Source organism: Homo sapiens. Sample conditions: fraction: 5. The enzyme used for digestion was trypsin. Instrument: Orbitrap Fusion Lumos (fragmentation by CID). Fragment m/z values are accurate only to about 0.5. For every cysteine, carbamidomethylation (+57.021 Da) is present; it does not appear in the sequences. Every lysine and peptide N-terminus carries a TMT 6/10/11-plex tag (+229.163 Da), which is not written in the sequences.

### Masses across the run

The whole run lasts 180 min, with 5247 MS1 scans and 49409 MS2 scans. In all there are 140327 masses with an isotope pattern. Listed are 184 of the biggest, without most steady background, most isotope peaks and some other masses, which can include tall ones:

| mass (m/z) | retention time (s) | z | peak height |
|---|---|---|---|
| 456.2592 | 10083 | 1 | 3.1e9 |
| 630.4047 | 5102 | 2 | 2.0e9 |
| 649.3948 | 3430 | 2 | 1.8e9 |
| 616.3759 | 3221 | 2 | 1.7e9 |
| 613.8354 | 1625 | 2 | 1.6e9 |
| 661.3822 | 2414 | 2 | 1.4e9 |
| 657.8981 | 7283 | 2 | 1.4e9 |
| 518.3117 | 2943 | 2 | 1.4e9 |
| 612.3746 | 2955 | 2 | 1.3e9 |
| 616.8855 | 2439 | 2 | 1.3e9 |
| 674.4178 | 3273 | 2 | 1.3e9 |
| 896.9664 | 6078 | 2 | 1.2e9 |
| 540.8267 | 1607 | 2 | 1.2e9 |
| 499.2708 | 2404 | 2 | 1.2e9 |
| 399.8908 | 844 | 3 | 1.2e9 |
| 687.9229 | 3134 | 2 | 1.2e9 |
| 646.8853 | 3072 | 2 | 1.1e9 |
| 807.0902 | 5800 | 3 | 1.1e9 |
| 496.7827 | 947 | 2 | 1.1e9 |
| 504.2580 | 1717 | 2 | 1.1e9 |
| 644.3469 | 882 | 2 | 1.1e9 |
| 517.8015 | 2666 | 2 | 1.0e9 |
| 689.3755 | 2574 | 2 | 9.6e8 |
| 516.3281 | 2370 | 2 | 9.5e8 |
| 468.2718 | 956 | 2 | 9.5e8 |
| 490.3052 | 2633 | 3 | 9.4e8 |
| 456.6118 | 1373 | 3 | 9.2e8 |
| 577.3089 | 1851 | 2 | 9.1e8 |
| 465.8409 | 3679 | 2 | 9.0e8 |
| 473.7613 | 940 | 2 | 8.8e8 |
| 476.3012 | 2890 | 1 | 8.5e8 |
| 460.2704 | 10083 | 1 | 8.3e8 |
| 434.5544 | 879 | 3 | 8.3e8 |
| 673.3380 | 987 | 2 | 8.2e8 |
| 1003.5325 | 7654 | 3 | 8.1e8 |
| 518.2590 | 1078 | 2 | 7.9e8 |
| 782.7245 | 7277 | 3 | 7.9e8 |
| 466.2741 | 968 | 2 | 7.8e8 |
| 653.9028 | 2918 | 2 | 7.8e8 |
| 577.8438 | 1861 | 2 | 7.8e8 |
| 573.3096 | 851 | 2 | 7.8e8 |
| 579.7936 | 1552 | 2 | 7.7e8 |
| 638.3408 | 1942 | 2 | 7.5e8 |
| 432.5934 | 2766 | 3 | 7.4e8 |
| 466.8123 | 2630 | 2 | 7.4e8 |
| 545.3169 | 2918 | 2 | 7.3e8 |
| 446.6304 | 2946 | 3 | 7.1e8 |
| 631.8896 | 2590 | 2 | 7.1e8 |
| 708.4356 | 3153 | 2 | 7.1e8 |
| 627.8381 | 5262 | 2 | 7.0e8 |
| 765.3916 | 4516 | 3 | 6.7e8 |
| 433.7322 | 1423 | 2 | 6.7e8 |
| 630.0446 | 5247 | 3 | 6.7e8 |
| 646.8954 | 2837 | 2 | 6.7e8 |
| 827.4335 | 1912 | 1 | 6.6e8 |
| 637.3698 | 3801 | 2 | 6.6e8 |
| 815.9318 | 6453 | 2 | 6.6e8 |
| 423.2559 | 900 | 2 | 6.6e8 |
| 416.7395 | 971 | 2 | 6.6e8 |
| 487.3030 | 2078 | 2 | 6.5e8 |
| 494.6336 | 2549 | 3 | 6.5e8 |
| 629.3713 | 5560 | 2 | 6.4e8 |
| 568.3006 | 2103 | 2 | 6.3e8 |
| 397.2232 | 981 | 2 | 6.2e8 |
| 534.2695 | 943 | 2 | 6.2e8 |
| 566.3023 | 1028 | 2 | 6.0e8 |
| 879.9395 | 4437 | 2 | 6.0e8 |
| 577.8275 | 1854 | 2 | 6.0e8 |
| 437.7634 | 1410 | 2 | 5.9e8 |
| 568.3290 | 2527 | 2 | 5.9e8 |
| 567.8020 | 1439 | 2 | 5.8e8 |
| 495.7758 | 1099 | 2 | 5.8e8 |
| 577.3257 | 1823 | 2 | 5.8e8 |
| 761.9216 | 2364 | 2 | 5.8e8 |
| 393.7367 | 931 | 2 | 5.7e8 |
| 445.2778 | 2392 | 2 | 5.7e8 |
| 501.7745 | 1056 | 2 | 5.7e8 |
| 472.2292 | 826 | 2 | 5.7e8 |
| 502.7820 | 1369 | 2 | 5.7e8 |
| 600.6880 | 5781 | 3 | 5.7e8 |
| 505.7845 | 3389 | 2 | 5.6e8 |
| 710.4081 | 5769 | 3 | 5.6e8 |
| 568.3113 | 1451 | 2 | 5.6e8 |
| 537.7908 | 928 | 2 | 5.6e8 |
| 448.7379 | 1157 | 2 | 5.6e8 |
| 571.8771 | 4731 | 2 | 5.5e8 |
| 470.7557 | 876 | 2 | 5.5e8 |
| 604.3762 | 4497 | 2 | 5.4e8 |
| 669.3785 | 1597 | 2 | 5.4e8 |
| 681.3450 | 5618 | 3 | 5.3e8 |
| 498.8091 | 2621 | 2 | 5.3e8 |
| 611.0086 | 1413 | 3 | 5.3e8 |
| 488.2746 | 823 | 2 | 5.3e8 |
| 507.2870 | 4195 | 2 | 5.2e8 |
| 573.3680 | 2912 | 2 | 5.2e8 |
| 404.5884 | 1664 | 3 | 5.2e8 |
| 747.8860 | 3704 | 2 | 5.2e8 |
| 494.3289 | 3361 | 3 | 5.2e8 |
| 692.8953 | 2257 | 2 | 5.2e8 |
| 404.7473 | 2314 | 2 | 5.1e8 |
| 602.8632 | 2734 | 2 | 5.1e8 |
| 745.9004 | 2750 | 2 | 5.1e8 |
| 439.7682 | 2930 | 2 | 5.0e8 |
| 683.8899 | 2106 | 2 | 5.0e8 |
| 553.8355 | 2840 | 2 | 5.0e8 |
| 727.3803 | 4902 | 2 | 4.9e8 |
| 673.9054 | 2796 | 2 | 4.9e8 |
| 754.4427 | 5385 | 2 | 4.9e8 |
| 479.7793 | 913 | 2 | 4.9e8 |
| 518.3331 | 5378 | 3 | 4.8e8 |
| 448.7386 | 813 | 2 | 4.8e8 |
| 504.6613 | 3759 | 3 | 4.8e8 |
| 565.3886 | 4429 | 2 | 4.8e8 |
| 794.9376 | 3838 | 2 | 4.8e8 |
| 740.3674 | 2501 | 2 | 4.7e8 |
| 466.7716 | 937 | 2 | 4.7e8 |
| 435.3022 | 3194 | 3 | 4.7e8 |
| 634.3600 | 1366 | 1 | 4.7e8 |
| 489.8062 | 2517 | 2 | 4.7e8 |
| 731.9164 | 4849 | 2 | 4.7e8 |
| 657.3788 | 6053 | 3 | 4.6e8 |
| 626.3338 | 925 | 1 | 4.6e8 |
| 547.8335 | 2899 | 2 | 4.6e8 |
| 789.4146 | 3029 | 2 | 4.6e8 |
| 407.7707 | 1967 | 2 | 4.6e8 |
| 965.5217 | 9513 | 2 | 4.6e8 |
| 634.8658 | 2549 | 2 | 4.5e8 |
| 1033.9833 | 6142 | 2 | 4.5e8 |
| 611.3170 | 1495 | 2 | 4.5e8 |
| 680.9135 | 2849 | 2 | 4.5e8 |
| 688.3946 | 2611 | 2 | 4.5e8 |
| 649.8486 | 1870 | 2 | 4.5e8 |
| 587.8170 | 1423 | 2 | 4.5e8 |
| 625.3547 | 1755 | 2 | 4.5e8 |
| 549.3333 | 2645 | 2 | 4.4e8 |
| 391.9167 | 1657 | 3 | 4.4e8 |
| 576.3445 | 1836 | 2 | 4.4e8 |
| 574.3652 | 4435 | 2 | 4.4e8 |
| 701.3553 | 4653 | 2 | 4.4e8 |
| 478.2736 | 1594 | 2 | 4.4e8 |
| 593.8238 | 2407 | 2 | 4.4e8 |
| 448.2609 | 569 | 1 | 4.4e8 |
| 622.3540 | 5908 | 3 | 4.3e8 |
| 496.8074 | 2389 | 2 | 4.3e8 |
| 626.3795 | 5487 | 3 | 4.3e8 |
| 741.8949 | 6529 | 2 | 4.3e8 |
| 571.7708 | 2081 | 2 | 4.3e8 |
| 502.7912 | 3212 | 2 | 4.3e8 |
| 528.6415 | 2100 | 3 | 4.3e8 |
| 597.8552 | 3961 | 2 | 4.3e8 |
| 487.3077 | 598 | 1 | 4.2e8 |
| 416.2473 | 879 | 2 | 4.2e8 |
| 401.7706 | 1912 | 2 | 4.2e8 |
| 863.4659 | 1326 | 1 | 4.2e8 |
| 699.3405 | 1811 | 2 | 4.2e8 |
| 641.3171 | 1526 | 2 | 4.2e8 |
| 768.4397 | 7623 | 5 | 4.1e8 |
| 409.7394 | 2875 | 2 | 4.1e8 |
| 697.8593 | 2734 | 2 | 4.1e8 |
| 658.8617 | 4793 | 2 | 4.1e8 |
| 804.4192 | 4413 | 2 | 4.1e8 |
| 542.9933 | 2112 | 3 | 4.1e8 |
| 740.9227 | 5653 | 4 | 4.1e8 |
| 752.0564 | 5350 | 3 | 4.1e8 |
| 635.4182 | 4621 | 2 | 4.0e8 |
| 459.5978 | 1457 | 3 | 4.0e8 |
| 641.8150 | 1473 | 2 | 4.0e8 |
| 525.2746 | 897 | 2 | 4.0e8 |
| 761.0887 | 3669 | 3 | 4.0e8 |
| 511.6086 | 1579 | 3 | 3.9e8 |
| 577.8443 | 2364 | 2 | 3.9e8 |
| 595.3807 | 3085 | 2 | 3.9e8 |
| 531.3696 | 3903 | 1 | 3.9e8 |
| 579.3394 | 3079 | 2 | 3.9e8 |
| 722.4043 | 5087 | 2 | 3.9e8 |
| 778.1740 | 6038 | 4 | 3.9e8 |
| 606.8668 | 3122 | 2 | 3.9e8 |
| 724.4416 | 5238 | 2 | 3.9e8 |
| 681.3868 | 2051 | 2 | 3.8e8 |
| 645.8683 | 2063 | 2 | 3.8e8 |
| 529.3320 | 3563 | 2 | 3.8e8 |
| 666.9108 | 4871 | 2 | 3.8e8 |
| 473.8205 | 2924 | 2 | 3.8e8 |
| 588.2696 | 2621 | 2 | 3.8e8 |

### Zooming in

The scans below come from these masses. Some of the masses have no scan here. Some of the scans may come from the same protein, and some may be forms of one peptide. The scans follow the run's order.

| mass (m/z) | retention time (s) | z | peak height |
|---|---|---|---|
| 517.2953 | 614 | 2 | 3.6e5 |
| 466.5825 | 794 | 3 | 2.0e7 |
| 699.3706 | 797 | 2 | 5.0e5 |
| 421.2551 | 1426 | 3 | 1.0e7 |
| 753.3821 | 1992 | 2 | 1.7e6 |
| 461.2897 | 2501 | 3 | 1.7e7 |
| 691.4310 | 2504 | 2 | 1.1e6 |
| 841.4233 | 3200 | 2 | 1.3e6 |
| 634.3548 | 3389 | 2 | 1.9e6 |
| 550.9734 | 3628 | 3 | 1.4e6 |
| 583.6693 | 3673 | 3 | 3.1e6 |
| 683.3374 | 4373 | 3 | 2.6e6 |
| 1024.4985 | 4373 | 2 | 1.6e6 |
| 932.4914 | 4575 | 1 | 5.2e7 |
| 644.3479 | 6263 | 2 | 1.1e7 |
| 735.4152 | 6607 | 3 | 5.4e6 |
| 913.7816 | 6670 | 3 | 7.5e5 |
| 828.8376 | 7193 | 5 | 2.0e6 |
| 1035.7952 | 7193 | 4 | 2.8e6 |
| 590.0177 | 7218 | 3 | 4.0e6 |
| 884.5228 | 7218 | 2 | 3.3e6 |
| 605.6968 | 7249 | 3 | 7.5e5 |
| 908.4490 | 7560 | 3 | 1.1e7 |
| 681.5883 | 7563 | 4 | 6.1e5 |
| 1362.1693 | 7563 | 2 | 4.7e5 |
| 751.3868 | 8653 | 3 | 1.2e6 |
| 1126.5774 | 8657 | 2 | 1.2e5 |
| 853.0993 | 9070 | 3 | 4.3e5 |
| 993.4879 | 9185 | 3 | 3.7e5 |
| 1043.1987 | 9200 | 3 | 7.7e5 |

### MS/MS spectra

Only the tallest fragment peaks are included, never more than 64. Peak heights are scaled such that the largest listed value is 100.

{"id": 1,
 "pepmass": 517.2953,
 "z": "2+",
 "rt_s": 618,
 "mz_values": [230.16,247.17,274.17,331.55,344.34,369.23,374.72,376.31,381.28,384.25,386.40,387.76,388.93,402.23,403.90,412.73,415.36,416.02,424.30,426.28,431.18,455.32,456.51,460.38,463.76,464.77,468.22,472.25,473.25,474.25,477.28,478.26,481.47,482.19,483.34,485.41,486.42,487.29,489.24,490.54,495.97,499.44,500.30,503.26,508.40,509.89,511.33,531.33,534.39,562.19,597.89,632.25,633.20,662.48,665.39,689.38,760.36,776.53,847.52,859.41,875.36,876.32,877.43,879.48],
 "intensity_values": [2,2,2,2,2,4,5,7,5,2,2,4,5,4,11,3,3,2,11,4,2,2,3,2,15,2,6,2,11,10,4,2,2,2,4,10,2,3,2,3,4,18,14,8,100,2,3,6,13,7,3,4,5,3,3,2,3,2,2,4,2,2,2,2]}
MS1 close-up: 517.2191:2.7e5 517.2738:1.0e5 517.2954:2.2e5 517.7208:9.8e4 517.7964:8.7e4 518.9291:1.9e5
Peptide: TEASQIR
Conf.: speculative, 30%
Other contenders: TTAEGVAR (speculative, 15%); TAETVQR (speculative, 10%)
More than one sequence is compatible with the scan.
Fragment ions (best match): 508.40 [p-H2O++], 485.41 [y4-H2O], 531.33 [b3], 859.41 [b6], 460.38 [b2], 486.42 [y4-H2O isotope]

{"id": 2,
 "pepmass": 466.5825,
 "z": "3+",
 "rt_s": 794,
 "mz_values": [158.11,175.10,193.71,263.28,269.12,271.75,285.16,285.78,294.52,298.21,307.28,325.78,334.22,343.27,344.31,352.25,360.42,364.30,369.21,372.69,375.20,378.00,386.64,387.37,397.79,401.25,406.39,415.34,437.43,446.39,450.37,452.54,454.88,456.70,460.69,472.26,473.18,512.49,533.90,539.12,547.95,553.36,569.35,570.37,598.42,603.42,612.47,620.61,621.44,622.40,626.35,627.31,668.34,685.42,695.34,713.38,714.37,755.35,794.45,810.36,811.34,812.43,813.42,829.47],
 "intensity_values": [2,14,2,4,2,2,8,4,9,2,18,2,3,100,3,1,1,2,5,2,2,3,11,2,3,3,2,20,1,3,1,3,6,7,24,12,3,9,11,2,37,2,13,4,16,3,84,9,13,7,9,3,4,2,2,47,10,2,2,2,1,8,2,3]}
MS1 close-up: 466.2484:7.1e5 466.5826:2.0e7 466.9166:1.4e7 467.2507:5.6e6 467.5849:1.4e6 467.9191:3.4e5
Peptide: RPSDSGPPAER
Conf.: firm, 99%
From: Rhotekin (RTKN, Q9BST9)
Fragment ions: 343.27 [b4++], 612.47 [b10++], 713.38 [y7], 547.95 [b9++], 460.69 [p-H2O+++], 415.34 [b6++], 175.10 [y1], 569.35 [y5], 472.26 [y4], 386.64 [b5++], 714.37 [y7 isotope], 626.35 [y6], 512.49 [b8++], 285.16 [y5++], 812.43 [b6-NH3], 668.34 [b4-NH3], 627.31 [y6 isotope], 473.18 [y4 isotope], 829.47 [b6], 685.42 [b4], 813.42 [b6-NH3 isotope]

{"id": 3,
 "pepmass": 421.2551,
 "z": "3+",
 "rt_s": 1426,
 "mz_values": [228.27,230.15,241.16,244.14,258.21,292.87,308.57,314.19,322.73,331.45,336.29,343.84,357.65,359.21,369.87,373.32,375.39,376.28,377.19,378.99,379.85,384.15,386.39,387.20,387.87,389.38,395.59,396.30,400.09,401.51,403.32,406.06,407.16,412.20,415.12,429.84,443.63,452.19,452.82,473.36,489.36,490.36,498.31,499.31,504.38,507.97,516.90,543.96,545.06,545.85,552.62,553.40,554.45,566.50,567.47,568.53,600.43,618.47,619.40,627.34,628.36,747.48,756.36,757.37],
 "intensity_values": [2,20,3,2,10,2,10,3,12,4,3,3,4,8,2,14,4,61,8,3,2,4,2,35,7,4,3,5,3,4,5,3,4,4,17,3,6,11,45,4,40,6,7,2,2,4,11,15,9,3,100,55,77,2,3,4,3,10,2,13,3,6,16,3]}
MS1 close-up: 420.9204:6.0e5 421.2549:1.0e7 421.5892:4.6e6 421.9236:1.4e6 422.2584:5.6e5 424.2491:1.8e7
Peptide: SAQQELK
Conf.: firm, 99%
From: Small vasohibin-binding protein (SVBP, Q8N300)
Fragment ions: 376.28 [y1], 489.36 [y2], 387.20 [b5++], 756.36 [b5-NH3], 627.34 [b4-NH3], 322.73 [b4++], 618.47 [y3], 377.19 [y1 isotope], 490.36 [y2 isotope], 757.37 [b5-NH3 isotope], 628.36 [b4-NH3 isotope], 619.40 [y3 isotope]

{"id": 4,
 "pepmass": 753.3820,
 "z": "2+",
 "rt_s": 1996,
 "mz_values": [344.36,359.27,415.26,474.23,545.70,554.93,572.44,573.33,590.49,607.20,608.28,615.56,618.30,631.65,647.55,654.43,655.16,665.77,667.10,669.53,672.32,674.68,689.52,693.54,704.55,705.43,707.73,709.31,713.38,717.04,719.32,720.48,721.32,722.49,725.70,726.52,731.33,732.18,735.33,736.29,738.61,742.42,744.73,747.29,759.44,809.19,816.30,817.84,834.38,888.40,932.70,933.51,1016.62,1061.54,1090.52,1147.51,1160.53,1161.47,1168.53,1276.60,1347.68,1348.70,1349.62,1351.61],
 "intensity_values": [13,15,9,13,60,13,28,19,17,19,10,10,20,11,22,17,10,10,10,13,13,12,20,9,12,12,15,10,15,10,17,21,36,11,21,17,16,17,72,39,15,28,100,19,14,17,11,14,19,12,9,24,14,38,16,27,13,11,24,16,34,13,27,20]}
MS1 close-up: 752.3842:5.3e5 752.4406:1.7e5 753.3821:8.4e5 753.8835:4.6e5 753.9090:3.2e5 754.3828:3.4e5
Peptide: EMQESVQVNGR
Conf.: firm, 99%
From: Axin-1 (AXIN1, O15169)
Fragment ions: 744.73 [p-H2O++], 1061.54 [b7], 742.42 [y7-NH3], 1147.51 [y10], 933.51 [b6], 618.30 [b3], 747.29 [b4], 573.33 [y5], 834.38 [b5], 719.32 [a4], 359.27 [b1], 1016.62 [y9], 759.44 [y7], 672.32 [y6], 1160.53 [b8], 888.40 [y8], 816.30 [b5-H2O], 1161.47 [b8 isotope]

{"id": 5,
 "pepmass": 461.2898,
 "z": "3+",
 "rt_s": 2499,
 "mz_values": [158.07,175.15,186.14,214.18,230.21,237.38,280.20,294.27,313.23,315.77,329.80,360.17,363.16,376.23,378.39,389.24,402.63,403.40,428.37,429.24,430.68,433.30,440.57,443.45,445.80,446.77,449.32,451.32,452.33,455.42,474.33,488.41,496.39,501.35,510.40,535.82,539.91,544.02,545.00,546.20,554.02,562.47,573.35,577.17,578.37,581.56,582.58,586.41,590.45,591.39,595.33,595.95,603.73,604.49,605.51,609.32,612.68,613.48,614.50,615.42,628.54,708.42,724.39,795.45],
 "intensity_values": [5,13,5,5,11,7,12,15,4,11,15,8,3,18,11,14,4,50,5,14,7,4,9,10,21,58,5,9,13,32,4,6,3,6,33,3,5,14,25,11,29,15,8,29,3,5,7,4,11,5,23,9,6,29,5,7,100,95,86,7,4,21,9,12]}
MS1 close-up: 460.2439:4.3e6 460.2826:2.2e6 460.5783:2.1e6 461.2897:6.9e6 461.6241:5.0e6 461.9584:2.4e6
Peptide: KAFITSTR
Conf.: firm, 99%
From: Syntaxin-6 (STX6, O43752)
Fragment ions: 403.40 [b3++], 510.40 [b5++], 455.42 [p-H2O+++], 554.02 [b6++], 577.17 [y5], 604.49 [b7++], 545.00 [b6-H2O++], 294.27 [b1++], 329.80 [b2++], 175.15 [y1], 795.45 [y7], 724.39 [y6], 158.07 [y1-NH3], 363.16 [y3], 578.37 [y5 isotope]

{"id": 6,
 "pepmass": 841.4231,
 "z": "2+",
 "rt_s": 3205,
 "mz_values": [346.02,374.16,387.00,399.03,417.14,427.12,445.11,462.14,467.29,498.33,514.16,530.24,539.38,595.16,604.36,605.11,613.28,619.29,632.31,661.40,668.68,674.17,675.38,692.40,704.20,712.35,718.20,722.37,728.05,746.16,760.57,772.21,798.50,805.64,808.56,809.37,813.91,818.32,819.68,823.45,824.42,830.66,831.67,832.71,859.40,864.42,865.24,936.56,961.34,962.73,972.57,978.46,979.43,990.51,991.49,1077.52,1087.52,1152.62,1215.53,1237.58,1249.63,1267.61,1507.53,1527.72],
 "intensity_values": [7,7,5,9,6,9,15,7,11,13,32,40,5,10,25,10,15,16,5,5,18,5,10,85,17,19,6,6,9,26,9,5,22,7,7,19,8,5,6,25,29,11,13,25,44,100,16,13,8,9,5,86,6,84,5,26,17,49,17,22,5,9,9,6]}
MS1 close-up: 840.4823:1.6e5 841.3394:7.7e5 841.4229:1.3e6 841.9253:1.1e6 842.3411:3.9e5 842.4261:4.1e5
Peptide: NADSELMPPPPER
Conf.: firm, 99%
From: Telomerase Cajal body protein 1 (WRAP53, Q9BUR4)
Fragment ions: 692.40 [y6], 990.51 [b7], 1152.62 [y10], 859.40 [b6], 530.24 [b3], 832.71 [p-H2O++], 823.45 [y7], 1087.52 [b8], 498.33 [y4], 936.56 [y8], 675.38 [y6-NH3], 1267.61 [y11], 1249.63 [y11-H2O], 991.49 [b7 isotope], 972.57 [b7-H2O]

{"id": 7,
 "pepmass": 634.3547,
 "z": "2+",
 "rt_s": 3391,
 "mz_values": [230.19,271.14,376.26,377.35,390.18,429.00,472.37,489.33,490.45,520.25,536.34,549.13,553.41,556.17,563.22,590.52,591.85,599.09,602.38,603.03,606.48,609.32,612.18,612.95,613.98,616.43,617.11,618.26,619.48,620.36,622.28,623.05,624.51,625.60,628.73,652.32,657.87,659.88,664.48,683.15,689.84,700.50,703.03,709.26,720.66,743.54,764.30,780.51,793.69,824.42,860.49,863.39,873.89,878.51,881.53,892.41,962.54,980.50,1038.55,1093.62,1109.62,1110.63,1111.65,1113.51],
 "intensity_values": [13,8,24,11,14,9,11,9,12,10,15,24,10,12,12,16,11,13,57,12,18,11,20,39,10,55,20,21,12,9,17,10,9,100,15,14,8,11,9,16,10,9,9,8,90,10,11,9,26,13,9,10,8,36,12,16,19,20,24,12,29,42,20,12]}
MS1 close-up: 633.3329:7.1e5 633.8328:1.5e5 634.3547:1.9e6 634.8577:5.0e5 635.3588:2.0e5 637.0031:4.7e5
Peptide: CYVGATVLR
Conf.: firm, 99%
From: Kelch-like protein 12 (KLHL12, Q53G59)
Fragment ions: 625.60 [p-H2O++], 616.43 [y6], 878.51 [y8], 980.50 [b7], 962.54 [b7-H2O], 390.18 [b1], 652.32 [b3], 1093.62 [b8], 881.53 [b6], 553.41 [b2], 863.39 [b6-H2O], 780.51 [b5], 860.49 [y8-H2O], 709.26 [b4]

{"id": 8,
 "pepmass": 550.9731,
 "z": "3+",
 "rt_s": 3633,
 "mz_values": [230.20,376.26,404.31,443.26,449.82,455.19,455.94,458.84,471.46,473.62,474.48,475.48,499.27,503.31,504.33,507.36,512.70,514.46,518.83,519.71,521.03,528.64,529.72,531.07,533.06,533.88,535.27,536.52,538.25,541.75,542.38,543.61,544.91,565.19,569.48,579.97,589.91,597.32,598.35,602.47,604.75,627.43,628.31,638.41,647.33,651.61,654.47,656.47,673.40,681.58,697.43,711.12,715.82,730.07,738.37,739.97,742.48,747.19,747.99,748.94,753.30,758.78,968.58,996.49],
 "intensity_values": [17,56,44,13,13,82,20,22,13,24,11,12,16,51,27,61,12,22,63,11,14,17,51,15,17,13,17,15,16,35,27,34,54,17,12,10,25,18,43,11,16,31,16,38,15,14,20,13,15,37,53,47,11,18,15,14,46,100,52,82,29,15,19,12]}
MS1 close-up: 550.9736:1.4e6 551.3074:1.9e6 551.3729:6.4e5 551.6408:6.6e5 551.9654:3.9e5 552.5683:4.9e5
Peptide: NVALDRDMMK
Conf.: firm, 99%
From: Nuclear cap-binding protein subunit 3 (NCBP3, Q53F19)
Fragment ions: 455.19 [y5++], 507.36 [y2], 376.26 [y1], 544.91 [p-H2O+++], 742.48 [b5], 638.41 [y3], 627.43 [b4], 753.30 [y4], 514.46 [b3], 654.47 [y9++], 628.31 [b4 isotope], 604.75 [y8++], 449.82 [b6++], 443.26 [b2], 569.48 [y7++], 512.70 [y6++]

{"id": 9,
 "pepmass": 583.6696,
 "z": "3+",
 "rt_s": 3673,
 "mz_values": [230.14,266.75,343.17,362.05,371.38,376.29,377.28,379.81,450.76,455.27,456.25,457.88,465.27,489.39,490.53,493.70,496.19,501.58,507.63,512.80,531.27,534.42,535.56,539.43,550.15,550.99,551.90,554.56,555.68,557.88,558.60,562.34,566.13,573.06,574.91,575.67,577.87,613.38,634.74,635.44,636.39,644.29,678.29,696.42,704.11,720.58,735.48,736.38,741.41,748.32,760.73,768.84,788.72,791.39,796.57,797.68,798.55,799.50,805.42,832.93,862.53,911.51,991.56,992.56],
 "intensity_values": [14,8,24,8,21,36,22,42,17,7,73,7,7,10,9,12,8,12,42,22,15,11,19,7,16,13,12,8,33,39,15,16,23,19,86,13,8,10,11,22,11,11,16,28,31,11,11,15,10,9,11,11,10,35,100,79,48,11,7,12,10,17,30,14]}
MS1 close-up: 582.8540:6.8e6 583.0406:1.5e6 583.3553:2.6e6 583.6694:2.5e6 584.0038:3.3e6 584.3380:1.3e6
Peptide: LYELGGEPERK
Conf.: good, 95%
From: AT-rich interactive domain-containing protein 1A (ARID1A, O14497)
Fragment ions: 379.81 [y4++], 557.88 [y8++], 376.29 [y1], 704.11 [y10++], 991.56 [b7], 343.17 [b1], 635.44 [b3], 992.56 [b7 isotope], 501.58 [y7++], 636.39 [b3 isotope], 862.53 [b6], 748.32 [b4], 266.75 [y2++], 577.87 [p-H2O+++], 496.19 [b7++], 805.42 [b5]

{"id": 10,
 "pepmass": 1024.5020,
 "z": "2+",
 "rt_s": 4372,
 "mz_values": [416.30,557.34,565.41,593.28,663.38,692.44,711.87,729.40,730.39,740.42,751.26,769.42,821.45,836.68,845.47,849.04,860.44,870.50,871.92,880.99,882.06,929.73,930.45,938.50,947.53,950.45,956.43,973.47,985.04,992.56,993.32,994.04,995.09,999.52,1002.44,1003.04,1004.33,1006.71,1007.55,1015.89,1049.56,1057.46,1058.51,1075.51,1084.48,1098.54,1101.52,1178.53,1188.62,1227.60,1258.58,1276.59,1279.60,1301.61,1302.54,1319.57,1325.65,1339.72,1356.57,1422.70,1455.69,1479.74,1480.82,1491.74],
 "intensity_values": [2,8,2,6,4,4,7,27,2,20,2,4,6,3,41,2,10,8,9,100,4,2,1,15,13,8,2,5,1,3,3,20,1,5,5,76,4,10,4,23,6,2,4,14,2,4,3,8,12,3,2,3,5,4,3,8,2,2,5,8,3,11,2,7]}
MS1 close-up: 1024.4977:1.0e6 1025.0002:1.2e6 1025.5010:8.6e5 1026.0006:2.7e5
Peptide: SFEVEEVETPN(+0.98)STPPR
Conf.: good, 90%
From: Septin-9 (SEPTIN9, Q9UHD8)
Fragment ions: 950.45 [b6], 557.34 [y5], 1178.53 [b8], 870.50 [y8], 1491.74 [b11], 1049.56 [b7], 593.28 [b3], 821.45 [b5], 1279.60 [b9], 1356.57 [y12], 999.52 [y9], 769.42 [y7], 1098.54 [y10], 692.44 [b4], 1455.69 [y13], 1227.60 [y11], 565.41 [a3]

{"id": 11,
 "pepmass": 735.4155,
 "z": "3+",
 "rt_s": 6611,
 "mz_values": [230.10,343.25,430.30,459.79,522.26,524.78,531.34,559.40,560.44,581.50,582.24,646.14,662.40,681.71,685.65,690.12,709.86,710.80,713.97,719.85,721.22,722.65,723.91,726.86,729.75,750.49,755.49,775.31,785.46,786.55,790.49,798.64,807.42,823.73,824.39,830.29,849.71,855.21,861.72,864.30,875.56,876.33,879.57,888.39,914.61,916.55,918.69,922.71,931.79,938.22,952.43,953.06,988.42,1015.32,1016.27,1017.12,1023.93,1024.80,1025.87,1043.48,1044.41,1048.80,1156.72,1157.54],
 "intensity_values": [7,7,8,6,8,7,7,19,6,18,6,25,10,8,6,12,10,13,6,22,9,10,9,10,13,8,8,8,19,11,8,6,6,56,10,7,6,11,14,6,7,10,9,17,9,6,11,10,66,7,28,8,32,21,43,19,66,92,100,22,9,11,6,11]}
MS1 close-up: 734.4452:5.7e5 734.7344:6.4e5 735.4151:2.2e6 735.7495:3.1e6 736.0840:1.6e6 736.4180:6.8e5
Peptide: LSEPEEELLQQFKR
Conf.: firm, 99%
From: Inner nuclear membrane protein Man1 (LEMD3, Q9Y2U8)
Fragment ions: 931.79 [y13++], 823.73 [y11++], 646.14 [y8++], 1043.48 [b7], 785.46 [b5], 559.40 [b3], 581.50 [y7++], 888.39 [y12++], 710.80 [y9++], 729.75 [p-H2O+++], 786.55 [b5 isotope], 1048.80 [y6], 662.40 [y3-NH3], 922.71 [y13-H2O++], 914.61 [b6], 1044.41 [b7 isotope], 430.30 [b2], 522.26 [b7++], 790.49 [y4-NH3], 524.78 [y6++], 531.34 [a3], 343.25 [b1], 1156.72 [b8], 807.42 [y4], 560.44 [b3 isotope]

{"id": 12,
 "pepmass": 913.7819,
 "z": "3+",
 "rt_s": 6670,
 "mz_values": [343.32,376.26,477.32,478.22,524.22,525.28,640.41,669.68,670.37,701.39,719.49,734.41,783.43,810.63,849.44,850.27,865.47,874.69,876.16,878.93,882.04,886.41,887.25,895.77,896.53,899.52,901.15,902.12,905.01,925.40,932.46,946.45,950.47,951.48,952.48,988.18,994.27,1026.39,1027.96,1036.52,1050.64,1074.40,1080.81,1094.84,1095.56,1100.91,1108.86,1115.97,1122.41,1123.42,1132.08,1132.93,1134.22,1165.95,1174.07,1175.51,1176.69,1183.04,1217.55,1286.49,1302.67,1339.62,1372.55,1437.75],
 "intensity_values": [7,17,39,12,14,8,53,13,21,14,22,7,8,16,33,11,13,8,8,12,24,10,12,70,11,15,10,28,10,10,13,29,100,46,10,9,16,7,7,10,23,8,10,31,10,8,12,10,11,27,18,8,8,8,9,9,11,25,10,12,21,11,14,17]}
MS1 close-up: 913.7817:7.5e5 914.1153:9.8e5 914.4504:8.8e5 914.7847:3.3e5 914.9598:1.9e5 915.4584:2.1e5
Peptide: YMPDLTPQYVDDM(+15.99)DGLYTK
Conf.: firm, 99%
From: Polynucleotide 5'-hydroxyl-kinase NOL9 (NOL9, Q5SY16)
Fragment ions: 950.47 [b6], 895.77 [y13++], 640.41 [y3], 951.48 [b6 isotope], 477.32 [y2], 849.44 [b5], 946.45 [y14++], 1050.64 [b16++], 719.49 [b10++], 1302.67 [y9], 1132.08 [b17++], 1437.75 [b10], 376.26 [y1], 994.27 [b15++ or y15-NH3++], 810.63 [y5], 701.39 [y10++], 524.22 [b2], 932.46 [b6-H2O], 1108.86 [y17++], 478.22 [y2 isotope], 850.27 [b5 isotope], 886.41 [y13-H2O++], 925.40 [y6], 1175.51 [b8]

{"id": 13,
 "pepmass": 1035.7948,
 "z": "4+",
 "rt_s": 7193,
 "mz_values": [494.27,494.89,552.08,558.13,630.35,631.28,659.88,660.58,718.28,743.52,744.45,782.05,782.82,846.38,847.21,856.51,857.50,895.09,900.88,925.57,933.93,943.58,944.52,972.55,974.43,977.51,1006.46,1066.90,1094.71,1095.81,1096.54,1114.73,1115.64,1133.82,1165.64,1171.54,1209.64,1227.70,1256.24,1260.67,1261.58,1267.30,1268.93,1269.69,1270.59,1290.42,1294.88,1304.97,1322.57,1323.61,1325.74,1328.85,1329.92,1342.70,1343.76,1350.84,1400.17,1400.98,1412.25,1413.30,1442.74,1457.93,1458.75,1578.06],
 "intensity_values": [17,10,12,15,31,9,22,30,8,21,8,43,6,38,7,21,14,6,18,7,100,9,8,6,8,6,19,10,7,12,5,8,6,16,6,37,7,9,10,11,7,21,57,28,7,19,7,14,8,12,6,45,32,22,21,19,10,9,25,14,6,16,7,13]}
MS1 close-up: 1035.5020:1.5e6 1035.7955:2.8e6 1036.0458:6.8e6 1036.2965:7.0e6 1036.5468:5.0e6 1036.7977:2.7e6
Peptide: ITADLLSNGIDVYPQKEFDEDSEDRLVNEK
Conf.: firm, 99%
From: Septin-9 (SEPTIN9, Q9UHD8)
Fragment ions: 933.93 [y19+++], 1268.93 [y17++], 782.05 [y11++], 846.38 [y17+++], 630.35 [b4], 659.88 [y9++], 1342.70 [b11], 1343.76 [b11 isotope], 856.51 [b6], 743.52 [b5], 494.27 [y6++], 857.50 [b6 isotope], 1095.81 [y24+++], 552.08 [y7++], 1066.90 [y23+++], 1400.17 [y19++], 631.28 [b4 isotope], 1227.70 [b10], 943.58 [b7], 744.45 [b5 isotope], 718.28 [y4], 1114.73 [b9], 925.57 [b7-H2O], 977.51 [y14++], 1115.64 [b9 isotope], 1325.74 [b11-NH3], 1096.54 [b9-H2O]

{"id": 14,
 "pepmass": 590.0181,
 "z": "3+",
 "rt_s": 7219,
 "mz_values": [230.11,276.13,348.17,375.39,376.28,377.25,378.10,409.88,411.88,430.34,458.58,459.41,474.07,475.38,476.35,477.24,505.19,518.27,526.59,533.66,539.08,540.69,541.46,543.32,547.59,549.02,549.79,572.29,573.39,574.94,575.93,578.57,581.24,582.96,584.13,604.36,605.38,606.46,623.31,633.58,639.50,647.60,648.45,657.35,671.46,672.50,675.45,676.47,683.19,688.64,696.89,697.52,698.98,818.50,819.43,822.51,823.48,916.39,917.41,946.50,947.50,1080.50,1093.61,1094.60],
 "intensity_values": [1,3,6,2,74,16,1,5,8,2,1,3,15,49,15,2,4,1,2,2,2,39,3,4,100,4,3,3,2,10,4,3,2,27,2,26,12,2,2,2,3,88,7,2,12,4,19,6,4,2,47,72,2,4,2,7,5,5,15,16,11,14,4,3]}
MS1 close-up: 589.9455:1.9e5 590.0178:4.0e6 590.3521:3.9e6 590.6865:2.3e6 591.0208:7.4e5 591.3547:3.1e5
Peptide: SILQFQFAEVK
Conf.: firm, 99%
From: Leucine-rich repeat flightless-interacting protein 1 (LRRFIP1, Q32MZ4)
Fragment ions: 547.59 [b7++], 647.60 [b9++], 376.28 [y1], 475.38 [y2], 696.89 [b10++], 582.96 [b8++], 604.36 [y3], 675.45 [y4], 946.50 [b6], 377.25 [y1 isotope], 474.07 [b6++], 476.35 [y2 isotope], 605.38 [y3 isotope], 671.46 [b4], 947.50 [b6 isotope], 411.88 [y5++], 822.51 [y5], 676.47 [y4 isotope], 409.88 [b5++], 818.50 [b5], 672.50 [b4 isotope], 543.32 [b3], 1093.61 [b7], 1094.60 [b7 isotope], 819.43 [b5 isotope], 430.34 [b2]

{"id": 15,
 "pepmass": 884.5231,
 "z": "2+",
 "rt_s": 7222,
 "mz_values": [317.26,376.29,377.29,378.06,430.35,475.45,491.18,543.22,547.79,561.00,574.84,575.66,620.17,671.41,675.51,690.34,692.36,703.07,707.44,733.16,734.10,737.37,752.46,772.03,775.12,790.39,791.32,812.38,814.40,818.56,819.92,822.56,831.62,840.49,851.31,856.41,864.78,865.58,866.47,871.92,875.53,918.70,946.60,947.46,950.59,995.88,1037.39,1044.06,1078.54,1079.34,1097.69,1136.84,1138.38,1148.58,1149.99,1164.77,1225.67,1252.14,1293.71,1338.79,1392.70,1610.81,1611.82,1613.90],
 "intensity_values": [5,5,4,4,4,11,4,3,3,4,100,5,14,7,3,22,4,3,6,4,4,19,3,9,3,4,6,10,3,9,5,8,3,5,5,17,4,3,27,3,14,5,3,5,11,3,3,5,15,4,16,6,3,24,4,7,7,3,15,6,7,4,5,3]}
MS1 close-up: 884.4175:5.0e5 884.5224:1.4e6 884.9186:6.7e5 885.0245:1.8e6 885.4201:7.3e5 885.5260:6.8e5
The same neutral mass as scan 14, in a different charge state and at about the same time. Recurring here: that scan's b2, b4, b5, b6, y1, y2, y4 and y5.
Peptide: SILQFQFAEVK
Conf.: firm, 99%
From: Leucine-rich repeat flightless-interacting protein 1 (LRRFIP1, Q32MZ4)
Fragment ions: 1097.69 [y7], 1293.71 [b9], 875.53 [p-H2O++], 950.59 [y6], 475.45 [y2], 818.56 [b5], 822.56 [y5], 1225.67 [y8], 1164.77 [b8], 1392.70 [b10], 671.41 [b4], 1338.79 [y9], 376.29 [y1], 317.26 [b1], 430.35 [b2], 946.60 [b6], 675.51 [y4]

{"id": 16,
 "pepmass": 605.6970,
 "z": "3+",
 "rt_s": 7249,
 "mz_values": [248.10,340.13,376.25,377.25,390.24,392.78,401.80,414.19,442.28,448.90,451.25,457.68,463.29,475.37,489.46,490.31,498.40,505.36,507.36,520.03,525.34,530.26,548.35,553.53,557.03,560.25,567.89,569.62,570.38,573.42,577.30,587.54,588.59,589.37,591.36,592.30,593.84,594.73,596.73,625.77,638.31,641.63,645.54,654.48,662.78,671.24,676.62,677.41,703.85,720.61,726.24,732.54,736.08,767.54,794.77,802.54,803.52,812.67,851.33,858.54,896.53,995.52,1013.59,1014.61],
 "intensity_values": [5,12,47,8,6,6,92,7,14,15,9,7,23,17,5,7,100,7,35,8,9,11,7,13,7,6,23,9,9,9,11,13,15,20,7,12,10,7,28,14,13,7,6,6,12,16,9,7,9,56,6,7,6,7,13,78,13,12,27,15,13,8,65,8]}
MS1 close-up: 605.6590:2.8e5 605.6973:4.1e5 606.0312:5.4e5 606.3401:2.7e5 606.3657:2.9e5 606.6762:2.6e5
Peptide: NLIAWSVPLESK
Conf.: firm, 99%
From: S phase cyclin A-associated protein in the endoplasmic reticulum (SCAPER, Q9BY12)
Fragment ions: 498.40 [b7-H2O++], 401.80 [y5++], 802.54 [y5], 1013.59 [b7], 720.61 [b11++], 376.25 [y1], 507.36 [b7++], 463.29 [y2], 448.90 [b6-H2O++], 803.52 [y5 isotope], 896.53 [b6-H2O], 592.30 [y3], 451.25 [y6++], 570.38 [b3], 377.25 [y1 isotope], 1014.61 [b7 isotope], 457.68 [b6++]

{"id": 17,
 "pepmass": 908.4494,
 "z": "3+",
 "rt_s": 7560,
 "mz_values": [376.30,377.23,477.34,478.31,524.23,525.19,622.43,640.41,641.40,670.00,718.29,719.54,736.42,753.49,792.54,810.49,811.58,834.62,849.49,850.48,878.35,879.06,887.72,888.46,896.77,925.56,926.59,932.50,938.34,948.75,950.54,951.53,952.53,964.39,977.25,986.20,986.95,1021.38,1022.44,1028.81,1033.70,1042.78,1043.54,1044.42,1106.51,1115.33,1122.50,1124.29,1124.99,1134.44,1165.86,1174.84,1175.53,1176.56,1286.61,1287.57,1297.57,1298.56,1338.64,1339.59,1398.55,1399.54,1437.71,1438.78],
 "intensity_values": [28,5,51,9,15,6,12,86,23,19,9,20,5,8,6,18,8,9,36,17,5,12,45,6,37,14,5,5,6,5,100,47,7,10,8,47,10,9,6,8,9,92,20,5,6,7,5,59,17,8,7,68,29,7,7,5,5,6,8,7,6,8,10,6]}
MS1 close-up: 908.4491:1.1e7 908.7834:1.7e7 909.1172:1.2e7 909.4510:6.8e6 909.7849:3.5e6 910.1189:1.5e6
Against scan 12, the neutral mass is about 16.00 Da lighter. Recurring here: scan 12's b8, b10, b10++, y1, y2, y3, y5 and y6. Moved by the same mass, divided by the ion's charge: scan 12's b16++ to 1042.78, b17++ to 1124.29, y9 to 1286.61, y13++ to 887.72.
Peptide: YMPDLTPQYVDDMDGLYTK
Conf.: firm, 99%
From: Polynucleotide 5'-hydroxyl-kinase NOL9 (NOL9, Q5SY16)
Fragment ions: 950.54 [b6], 1042.78 [b16++], 640.41 [y3], 1174.84 [b18++], 1124.29 [b17++], 477.34 [y2], 951.53 [b6 isotope], 986.20 [b15++], 887.72 [y13++], 849.49 [b5], 1175.53 [b8], 376.30 [y1], 641.40 [y3 isotope], 719.54 [b10++], 670.00 [b9++], 810.49 [y5], 850.48 [b5 isotope], 524.23 [b2], 925.56 [y6], 622.43 [y3-H2O], 1437.71 [b10], 834.62 [b12++], 1033.70 [b16-H2O++], 478.31 [y2 isotope], 718.29 [b4-H2O], 753.49 [y4], 811.58 [y5 isotope], 1338.64 [b9], 1176.56 [b8 isotope], 1339.59 [b9 isotope], 1286.61 [y9], 1438.78 [b10 isotope], 525.19 [b2 isotope], 792.54 [y5-H2O], 926.59 [y6 isotope], 1287.57 [y9 isotope], 932.50 [b6-H2O]

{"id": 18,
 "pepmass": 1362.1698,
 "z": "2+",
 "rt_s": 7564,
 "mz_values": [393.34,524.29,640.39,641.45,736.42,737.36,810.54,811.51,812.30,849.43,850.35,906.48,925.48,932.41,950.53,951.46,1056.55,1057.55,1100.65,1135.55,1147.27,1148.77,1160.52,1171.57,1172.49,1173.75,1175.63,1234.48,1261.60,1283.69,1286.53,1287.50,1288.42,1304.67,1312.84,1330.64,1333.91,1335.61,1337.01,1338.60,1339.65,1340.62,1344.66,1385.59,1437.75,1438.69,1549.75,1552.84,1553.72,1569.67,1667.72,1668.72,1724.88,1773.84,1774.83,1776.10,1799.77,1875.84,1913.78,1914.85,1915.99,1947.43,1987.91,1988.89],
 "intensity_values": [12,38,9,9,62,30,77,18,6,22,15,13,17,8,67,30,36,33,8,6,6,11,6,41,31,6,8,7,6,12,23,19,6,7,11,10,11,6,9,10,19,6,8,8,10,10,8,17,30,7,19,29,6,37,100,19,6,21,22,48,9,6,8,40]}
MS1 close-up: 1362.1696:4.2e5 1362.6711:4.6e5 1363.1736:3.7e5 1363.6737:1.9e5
The same neutral mass as scan 17, at another charge and at about the same time. Recurring here: that scan's b6, b8, b9, b10, y3, y5, y6 and y9.
Peptide: YMPDLTPQYVDDMDGLYTK
Conf.: firm, 99%
From: Polynucleotide 5'-hydroxyl-kinase NOL9 (NOL9, Q5SY16)
Fragment ions: 810.54 [y5], 950.53 [b6], 736.42 [b4], 1171.57 [y8], 524.29 [b2], 1773.84 [y13], 1056.55 [y7], 1172.49 [y8 isotope], 951.46 [b6 isotope], 737.36 [b4 isotope], 1286.53 [y9], 849.43 [b5], 1913.78 [b14], 1667.72 [b12], 1287.50 [y9 isotope], 811.51 [y5 isotope], 925.48 [y6], 1552.84 [b11], 850.35 [b5 isotope], 393.34 [b1], 1438.69 [b10 isotope], 1338.60 [b9], 1437.75 [b10], 640.39 [y3], 1100.65 [y17++], 1385.59 [y10], 932.41 [b6-H2O], 1175.63 [b8], 1987.91 [y15]

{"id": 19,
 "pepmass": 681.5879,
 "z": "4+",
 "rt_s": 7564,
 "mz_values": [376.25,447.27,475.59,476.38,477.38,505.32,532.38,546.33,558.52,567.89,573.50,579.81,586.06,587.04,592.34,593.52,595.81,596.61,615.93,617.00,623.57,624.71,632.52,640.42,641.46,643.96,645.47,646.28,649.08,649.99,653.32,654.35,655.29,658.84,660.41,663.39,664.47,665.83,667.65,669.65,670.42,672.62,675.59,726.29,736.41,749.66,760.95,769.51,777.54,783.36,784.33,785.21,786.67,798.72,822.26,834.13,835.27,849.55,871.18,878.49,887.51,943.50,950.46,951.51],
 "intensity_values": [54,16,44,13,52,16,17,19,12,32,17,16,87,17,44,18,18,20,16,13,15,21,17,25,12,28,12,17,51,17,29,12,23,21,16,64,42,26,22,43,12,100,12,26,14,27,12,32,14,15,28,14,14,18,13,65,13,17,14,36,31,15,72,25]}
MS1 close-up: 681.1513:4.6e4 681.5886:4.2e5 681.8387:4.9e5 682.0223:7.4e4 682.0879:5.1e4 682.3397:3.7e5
The same neutral mass as scan 18, at another charge and at about the same time. The peaks in common include scan 18's b4, b5, b6 and y3.
Peptide: YMPDLTPQYVDDMDGLYTK
Conf.: good, 90%
From: Polynucleotide 5'-hydroxyl-kinase NOL9 (NOL9, Q5SY16)
Fragment ions: 950.46 [b6], 376.25 [y1], 477.38 [y2], 669.65 [b9++], 887.51 [y13++], 643.96 [y9++], 640.42 [y3], 951.51 [b6 isotope], 849.55 [b5], 736.41 [b4], 641.46 [y3 isotope]

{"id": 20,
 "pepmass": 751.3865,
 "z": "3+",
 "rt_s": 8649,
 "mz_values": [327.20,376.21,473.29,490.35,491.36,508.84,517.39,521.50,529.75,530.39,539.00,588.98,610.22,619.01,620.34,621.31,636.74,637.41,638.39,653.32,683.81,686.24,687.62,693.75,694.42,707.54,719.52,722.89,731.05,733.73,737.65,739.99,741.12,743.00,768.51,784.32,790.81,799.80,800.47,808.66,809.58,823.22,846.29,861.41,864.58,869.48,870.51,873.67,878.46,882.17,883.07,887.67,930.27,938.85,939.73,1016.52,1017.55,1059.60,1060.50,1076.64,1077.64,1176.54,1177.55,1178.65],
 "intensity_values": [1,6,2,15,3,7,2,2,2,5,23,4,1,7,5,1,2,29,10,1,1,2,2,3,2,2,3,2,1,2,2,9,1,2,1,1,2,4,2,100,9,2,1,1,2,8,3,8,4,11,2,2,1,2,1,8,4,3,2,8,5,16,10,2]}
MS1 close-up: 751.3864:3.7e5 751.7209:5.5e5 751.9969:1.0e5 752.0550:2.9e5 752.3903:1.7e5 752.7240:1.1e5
Peptide: IYFTDFCPDNLFNK
Conf.: firm, 99%
From: Syntaxin-binding protein 3 (STXBP3, O00186)
Fragment ions: 808.66 [b11++], 637.41 [y3], 539.00 [y7++], 1176.54 [b7], 490.35 [y2], 882.17 [b12++], 1177.55 [b7 isotope], 638.39 [y3 isotope], 869.48 [b5], 1016.52 [b6], 1076.64 [y7], 619.01 [y8++], 376.21 [y1], 620.34 [y3-NH3], 1077.64 [y7 isotope], 1017.55 [b6 isotope], 588.98 [b7++], 491.36 [y2 isotope], 1059.60 [y7-NH3], 870.51 [b5 isotope], 864.58 [y5], 1060.50 [y7-NH3 isotope], 621.31 [y3-NH3 isotope]

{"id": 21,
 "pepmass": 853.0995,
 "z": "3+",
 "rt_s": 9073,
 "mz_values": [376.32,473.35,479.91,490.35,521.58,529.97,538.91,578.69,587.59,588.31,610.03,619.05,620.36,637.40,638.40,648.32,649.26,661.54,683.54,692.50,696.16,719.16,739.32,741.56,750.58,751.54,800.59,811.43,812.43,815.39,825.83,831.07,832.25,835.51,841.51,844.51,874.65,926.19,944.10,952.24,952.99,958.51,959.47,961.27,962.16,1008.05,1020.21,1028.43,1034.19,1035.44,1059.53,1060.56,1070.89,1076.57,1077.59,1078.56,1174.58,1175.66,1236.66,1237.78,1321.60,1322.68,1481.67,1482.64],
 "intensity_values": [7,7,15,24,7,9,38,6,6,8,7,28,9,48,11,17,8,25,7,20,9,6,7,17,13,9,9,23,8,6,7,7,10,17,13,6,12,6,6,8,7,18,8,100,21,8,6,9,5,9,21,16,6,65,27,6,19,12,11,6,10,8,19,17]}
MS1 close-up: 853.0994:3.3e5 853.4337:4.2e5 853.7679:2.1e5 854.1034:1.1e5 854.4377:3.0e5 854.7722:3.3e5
Against scan 20, this peptide measures about 305.14 Da heavier. Recurring here: scan 20's y1, y2, y3, y7, y7++ and y8++. Shifted by that mass, divided by the ion's charge: that scan's b5 to 1174.58 (b8 here), b6 to 1321.60 (b9 here), b7 to 1481.67 (b10 here), b7++ to 741.56 (b10++ here), b11++ to 961.27 (b14++ here).
Peptide: AAYIYFTDFCPDNLFNK
Conf.: firm, 99%
From: Syntaxin-binding protein 3 (STXBP3, O00186)
Fragment ions: 961.27 [b14++], 1076.57 [y7], 637.40 [y3], 538.91 [y7++], 619.05 [y8++], 1077.59 [y7 isotope], 661.54 [b9++], 490.35 [y2], 811.43 [b5], 1059.53 [b7], 692.50 [y9++], 1174.58 [b8], 1481.67 [b10], 958.51 [b6], 648.32 [b4], 1482.64 [b10 isotope], 741.56 [b10++], 1060.56 [b7 isotope], 479.91 [b6++], 750.58 [y4], 1175.66 [b8 isotope], 638.40 [y3 isotope], 1236.66 [y8], 1321.60 [b9], 800.59 [y11++], 620.36 [y3-NH3 or a4], 812.43 [b5 isotope], 959.47 [b6 isotope], 1322.68 [b9 isotope], 649.26 [b4 isotope], 473.35 [y2-NH3], 376.32 [y1], 578.69 [b8-H2O++], 1237.78 [y8 isotope]

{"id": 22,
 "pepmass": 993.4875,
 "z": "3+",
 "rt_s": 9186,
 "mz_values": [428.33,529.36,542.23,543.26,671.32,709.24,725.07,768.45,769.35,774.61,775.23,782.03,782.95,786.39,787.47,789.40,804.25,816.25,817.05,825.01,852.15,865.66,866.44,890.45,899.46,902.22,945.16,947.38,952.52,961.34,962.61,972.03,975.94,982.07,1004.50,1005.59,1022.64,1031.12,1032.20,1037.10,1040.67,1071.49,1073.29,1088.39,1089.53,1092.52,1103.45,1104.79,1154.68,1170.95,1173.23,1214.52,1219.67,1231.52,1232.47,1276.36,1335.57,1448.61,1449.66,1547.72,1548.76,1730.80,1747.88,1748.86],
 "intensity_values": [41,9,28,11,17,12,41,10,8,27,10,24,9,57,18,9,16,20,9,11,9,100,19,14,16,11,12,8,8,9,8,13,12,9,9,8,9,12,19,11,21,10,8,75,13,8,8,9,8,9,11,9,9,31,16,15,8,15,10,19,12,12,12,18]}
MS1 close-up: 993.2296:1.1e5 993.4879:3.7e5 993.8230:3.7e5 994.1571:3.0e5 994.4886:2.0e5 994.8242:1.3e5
Peptide: DAIMETMADQIVTVCATLDENPGVR
Conf.: firm, 99%
From: Syntaxin-binding protein 3 (STXBP3, O00186)
Fragment ions: 865.66 [b14-H2O++], 1088.39 [b18-H2O++], 786.39 [y7], 725.07 [b11++], 428.33 [y4], 1231.52 [y11], 542.23 [y5], 774.61 [b12++], 1040.67 [b17++], 1547.72 [b12], 787.47 [y7 isotope], 671.32 [y6], 899.46 [y8], 1232.47 [y11 isotope], 1448.61 [b11], 1276.36 [b21++], 890.45 [b6], 1730.80 [b14-NH3], 1548.76 [b12 isotope], 1747.88 [b14], 825.01 [b13++], 543.26 [y5 isotope], 1071.49 [y10], 1449.66 [b11 isotope], 529.36 [b3], 789.40 [b5], 1214.52 [y11-NH3], 1335.57 [b10], 1092.52 [b8], 1154.68 [b19++]

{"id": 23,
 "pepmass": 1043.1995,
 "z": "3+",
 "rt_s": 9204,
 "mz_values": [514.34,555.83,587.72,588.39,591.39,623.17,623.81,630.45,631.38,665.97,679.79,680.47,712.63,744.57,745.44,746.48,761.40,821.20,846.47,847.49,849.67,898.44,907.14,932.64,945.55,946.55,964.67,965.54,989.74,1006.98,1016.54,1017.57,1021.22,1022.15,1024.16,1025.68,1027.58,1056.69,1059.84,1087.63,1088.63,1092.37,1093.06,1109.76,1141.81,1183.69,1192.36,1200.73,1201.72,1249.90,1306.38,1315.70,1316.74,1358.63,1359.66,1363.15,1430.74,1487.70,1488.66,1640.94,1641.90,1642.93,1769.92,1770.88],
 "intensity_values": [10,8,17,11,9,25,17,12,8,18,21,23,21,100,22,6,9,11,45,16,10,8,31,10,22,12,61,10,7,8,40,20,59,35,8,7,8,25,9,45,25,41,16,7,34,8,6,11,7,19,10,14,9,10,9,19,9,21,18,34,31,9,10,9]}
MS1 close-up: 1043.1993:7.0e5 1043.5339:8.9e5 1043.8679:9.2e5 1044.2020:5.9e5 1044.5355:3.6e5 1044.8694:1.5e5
Peptide: Q(-17.03)GSLYHEM(+15.99)AIEPLDDIAAVTDILTQR
Conf.: fair, 70%
From: Rhotekin (RTKN, Q9BST9), if the peptide is right
Fragment ions: 744.57 [b11++], 964.67 [b15++], 1021.22 [b16++], 846.47 [y7], 1087.63 [y10], 1092.37 [b18++], 1016.54 [y9], 1640.94 [y15], 1141.81 [b19++], 1641.90 [y15 isotope], 907.14 [b14++], 1056.69 [b17++], 1088.63 [y10 isotope], 745.44 [y6], 945.55 [y8], 1487.70 [b11], 679.79 [b10++], 1017.57 [y9 isotope], 1249.90 [b21++], 1363.15 [b23++], 1488.66 [b11 isotope], 587.72 [b8++], 847.49 [y7 isotope], 1315.70 [y12], 630.45 [y5], 946.55 [y8 isotope], 821.20 [y15++], 1200.73 [y11], 849.67 [b13++], 1306.38 [b22++], 514.34 [b7++], 1769.92 [y16], 1358.63 [b10], 1316.74 [y12 isotope], 1770.88 [y16 isotope], 761.40 [b5], 1359.66 [b10 isotope], 1430.74 [y13], 898.44 [b6], 1027.58 [b7], 1201.72 [y11 isotope], 1192.36 [b20++], 746.48 [y6 isotope]

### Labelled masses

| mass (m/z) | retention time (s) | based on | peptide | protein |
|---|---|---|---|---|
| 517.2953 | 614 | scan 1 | TEASQIR (only a guess) | - |
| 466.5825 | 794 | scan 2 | RPSDSGPPAER | RTKN |
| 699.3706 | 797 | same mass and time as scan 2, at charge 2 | RPSDSGPPAER | RTKN |
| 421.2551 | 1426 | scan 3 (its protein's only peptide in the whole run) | SAQQELK | SVBP (rests on one peptide) |
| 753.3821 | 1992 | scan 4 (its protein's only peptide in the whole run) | EMQESVQVNGR | AXIN1 (rests on one peptide) |
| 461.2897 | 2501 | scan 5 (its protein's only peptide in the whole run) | KAFITSTR | STX6 (rests on one peptide) |
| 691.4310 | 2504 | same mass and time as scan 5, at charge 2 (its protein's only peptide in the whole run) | KAFITSTR | STX6 (rests on one peptide) |
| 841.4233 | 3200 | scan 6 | NADSELMPPPPER | WRAP53 |
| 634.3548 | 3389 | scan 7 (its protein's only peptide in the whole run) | CYVGATVLR | KLHL12 (rests on one peptide) |
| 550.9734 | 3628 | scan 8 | NVALDRDMMK | NCBP3 |
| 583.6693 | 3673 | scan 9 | LYELGGEPERK | ARID1A |
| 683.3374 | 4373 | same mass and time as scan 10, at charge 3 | SFEVEEVETPN(+0.98)STPPR | SEPTIN9 |
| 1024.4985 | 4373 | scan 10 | SFEVEEVETPN(+0.98)STPPR | SEPTIN9 |
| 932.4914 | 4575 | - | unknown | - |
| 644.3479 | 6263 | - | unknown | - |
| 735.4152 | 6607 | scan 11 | LSEPEEELLQQFKR | LEMD3 |
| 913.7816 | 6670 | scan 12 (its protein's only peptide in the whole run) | YMPDLTPQYVDDM(+15.99)DGLYTK | NOL9 (rests on one peptide) |
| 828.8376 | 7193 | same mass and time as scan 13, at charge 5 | ITADLLSNGIDVYPQKEFDEDSEDRLVNEK | SEPTIN9 |
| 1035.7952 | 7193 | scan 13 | ITADLLSNGIDVYPQKEFDEDSEDRLVNEK | SEPTIN9 |
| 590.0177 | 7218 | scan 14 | SILQFQFAEVK | LRRFIP1 |
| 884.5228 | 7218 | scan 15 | SILQFQFAEVK | LRRFIP1 |
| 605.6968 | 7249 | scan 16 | NLIAWSVPLESK | SCAPER |
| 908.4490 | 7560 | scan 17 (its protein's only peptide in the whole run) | YMPDLTPQYVDDMDGLYTK | NOL9 (rests on one peptide) |
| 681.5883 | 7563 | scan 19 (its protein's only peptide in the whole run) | YMPDLTPQYVDDMDGLYTK | NOL9 (rests on one peptide) |
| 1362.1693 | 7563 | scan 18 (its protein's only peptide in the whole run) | YMPDLTPQYVDDMDGLYTK | NOL9 (rests on one peptide) |
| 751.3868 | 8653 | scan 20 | IYFTDFCPDNLFNK | STXBP3 |
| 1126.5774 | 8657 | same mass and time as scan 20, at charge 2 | IYFTDFCPDNLFNK | STXBP3 |
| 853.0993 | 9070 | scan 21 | AAYIYFTDFCPDNLFNK | STXBP3 |
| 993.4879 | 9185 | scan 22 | DAIMETMADQIVTVCATLDENPGVR | STXBP3 |
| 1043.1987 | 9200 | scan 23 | Q(-17.03)GSLYHEM(+15.99)AIEPLDDIAAVTDILTQR (uncertain) | RTKN, if the peptide is right |

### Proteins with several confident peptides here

- Scans 10 and 13: 2 peptides of Septin-9 (SEPTIN9, Q9UHD8). These scans cover residues 30-45 and 461-490 of its 586 residues.
- Scans 20, 21 and 22: 3 peptides of Syntaxin-binding protein 3 (STXBP3, O00186). These scans cover residues 105-121 and 171-195 of its 592 residues.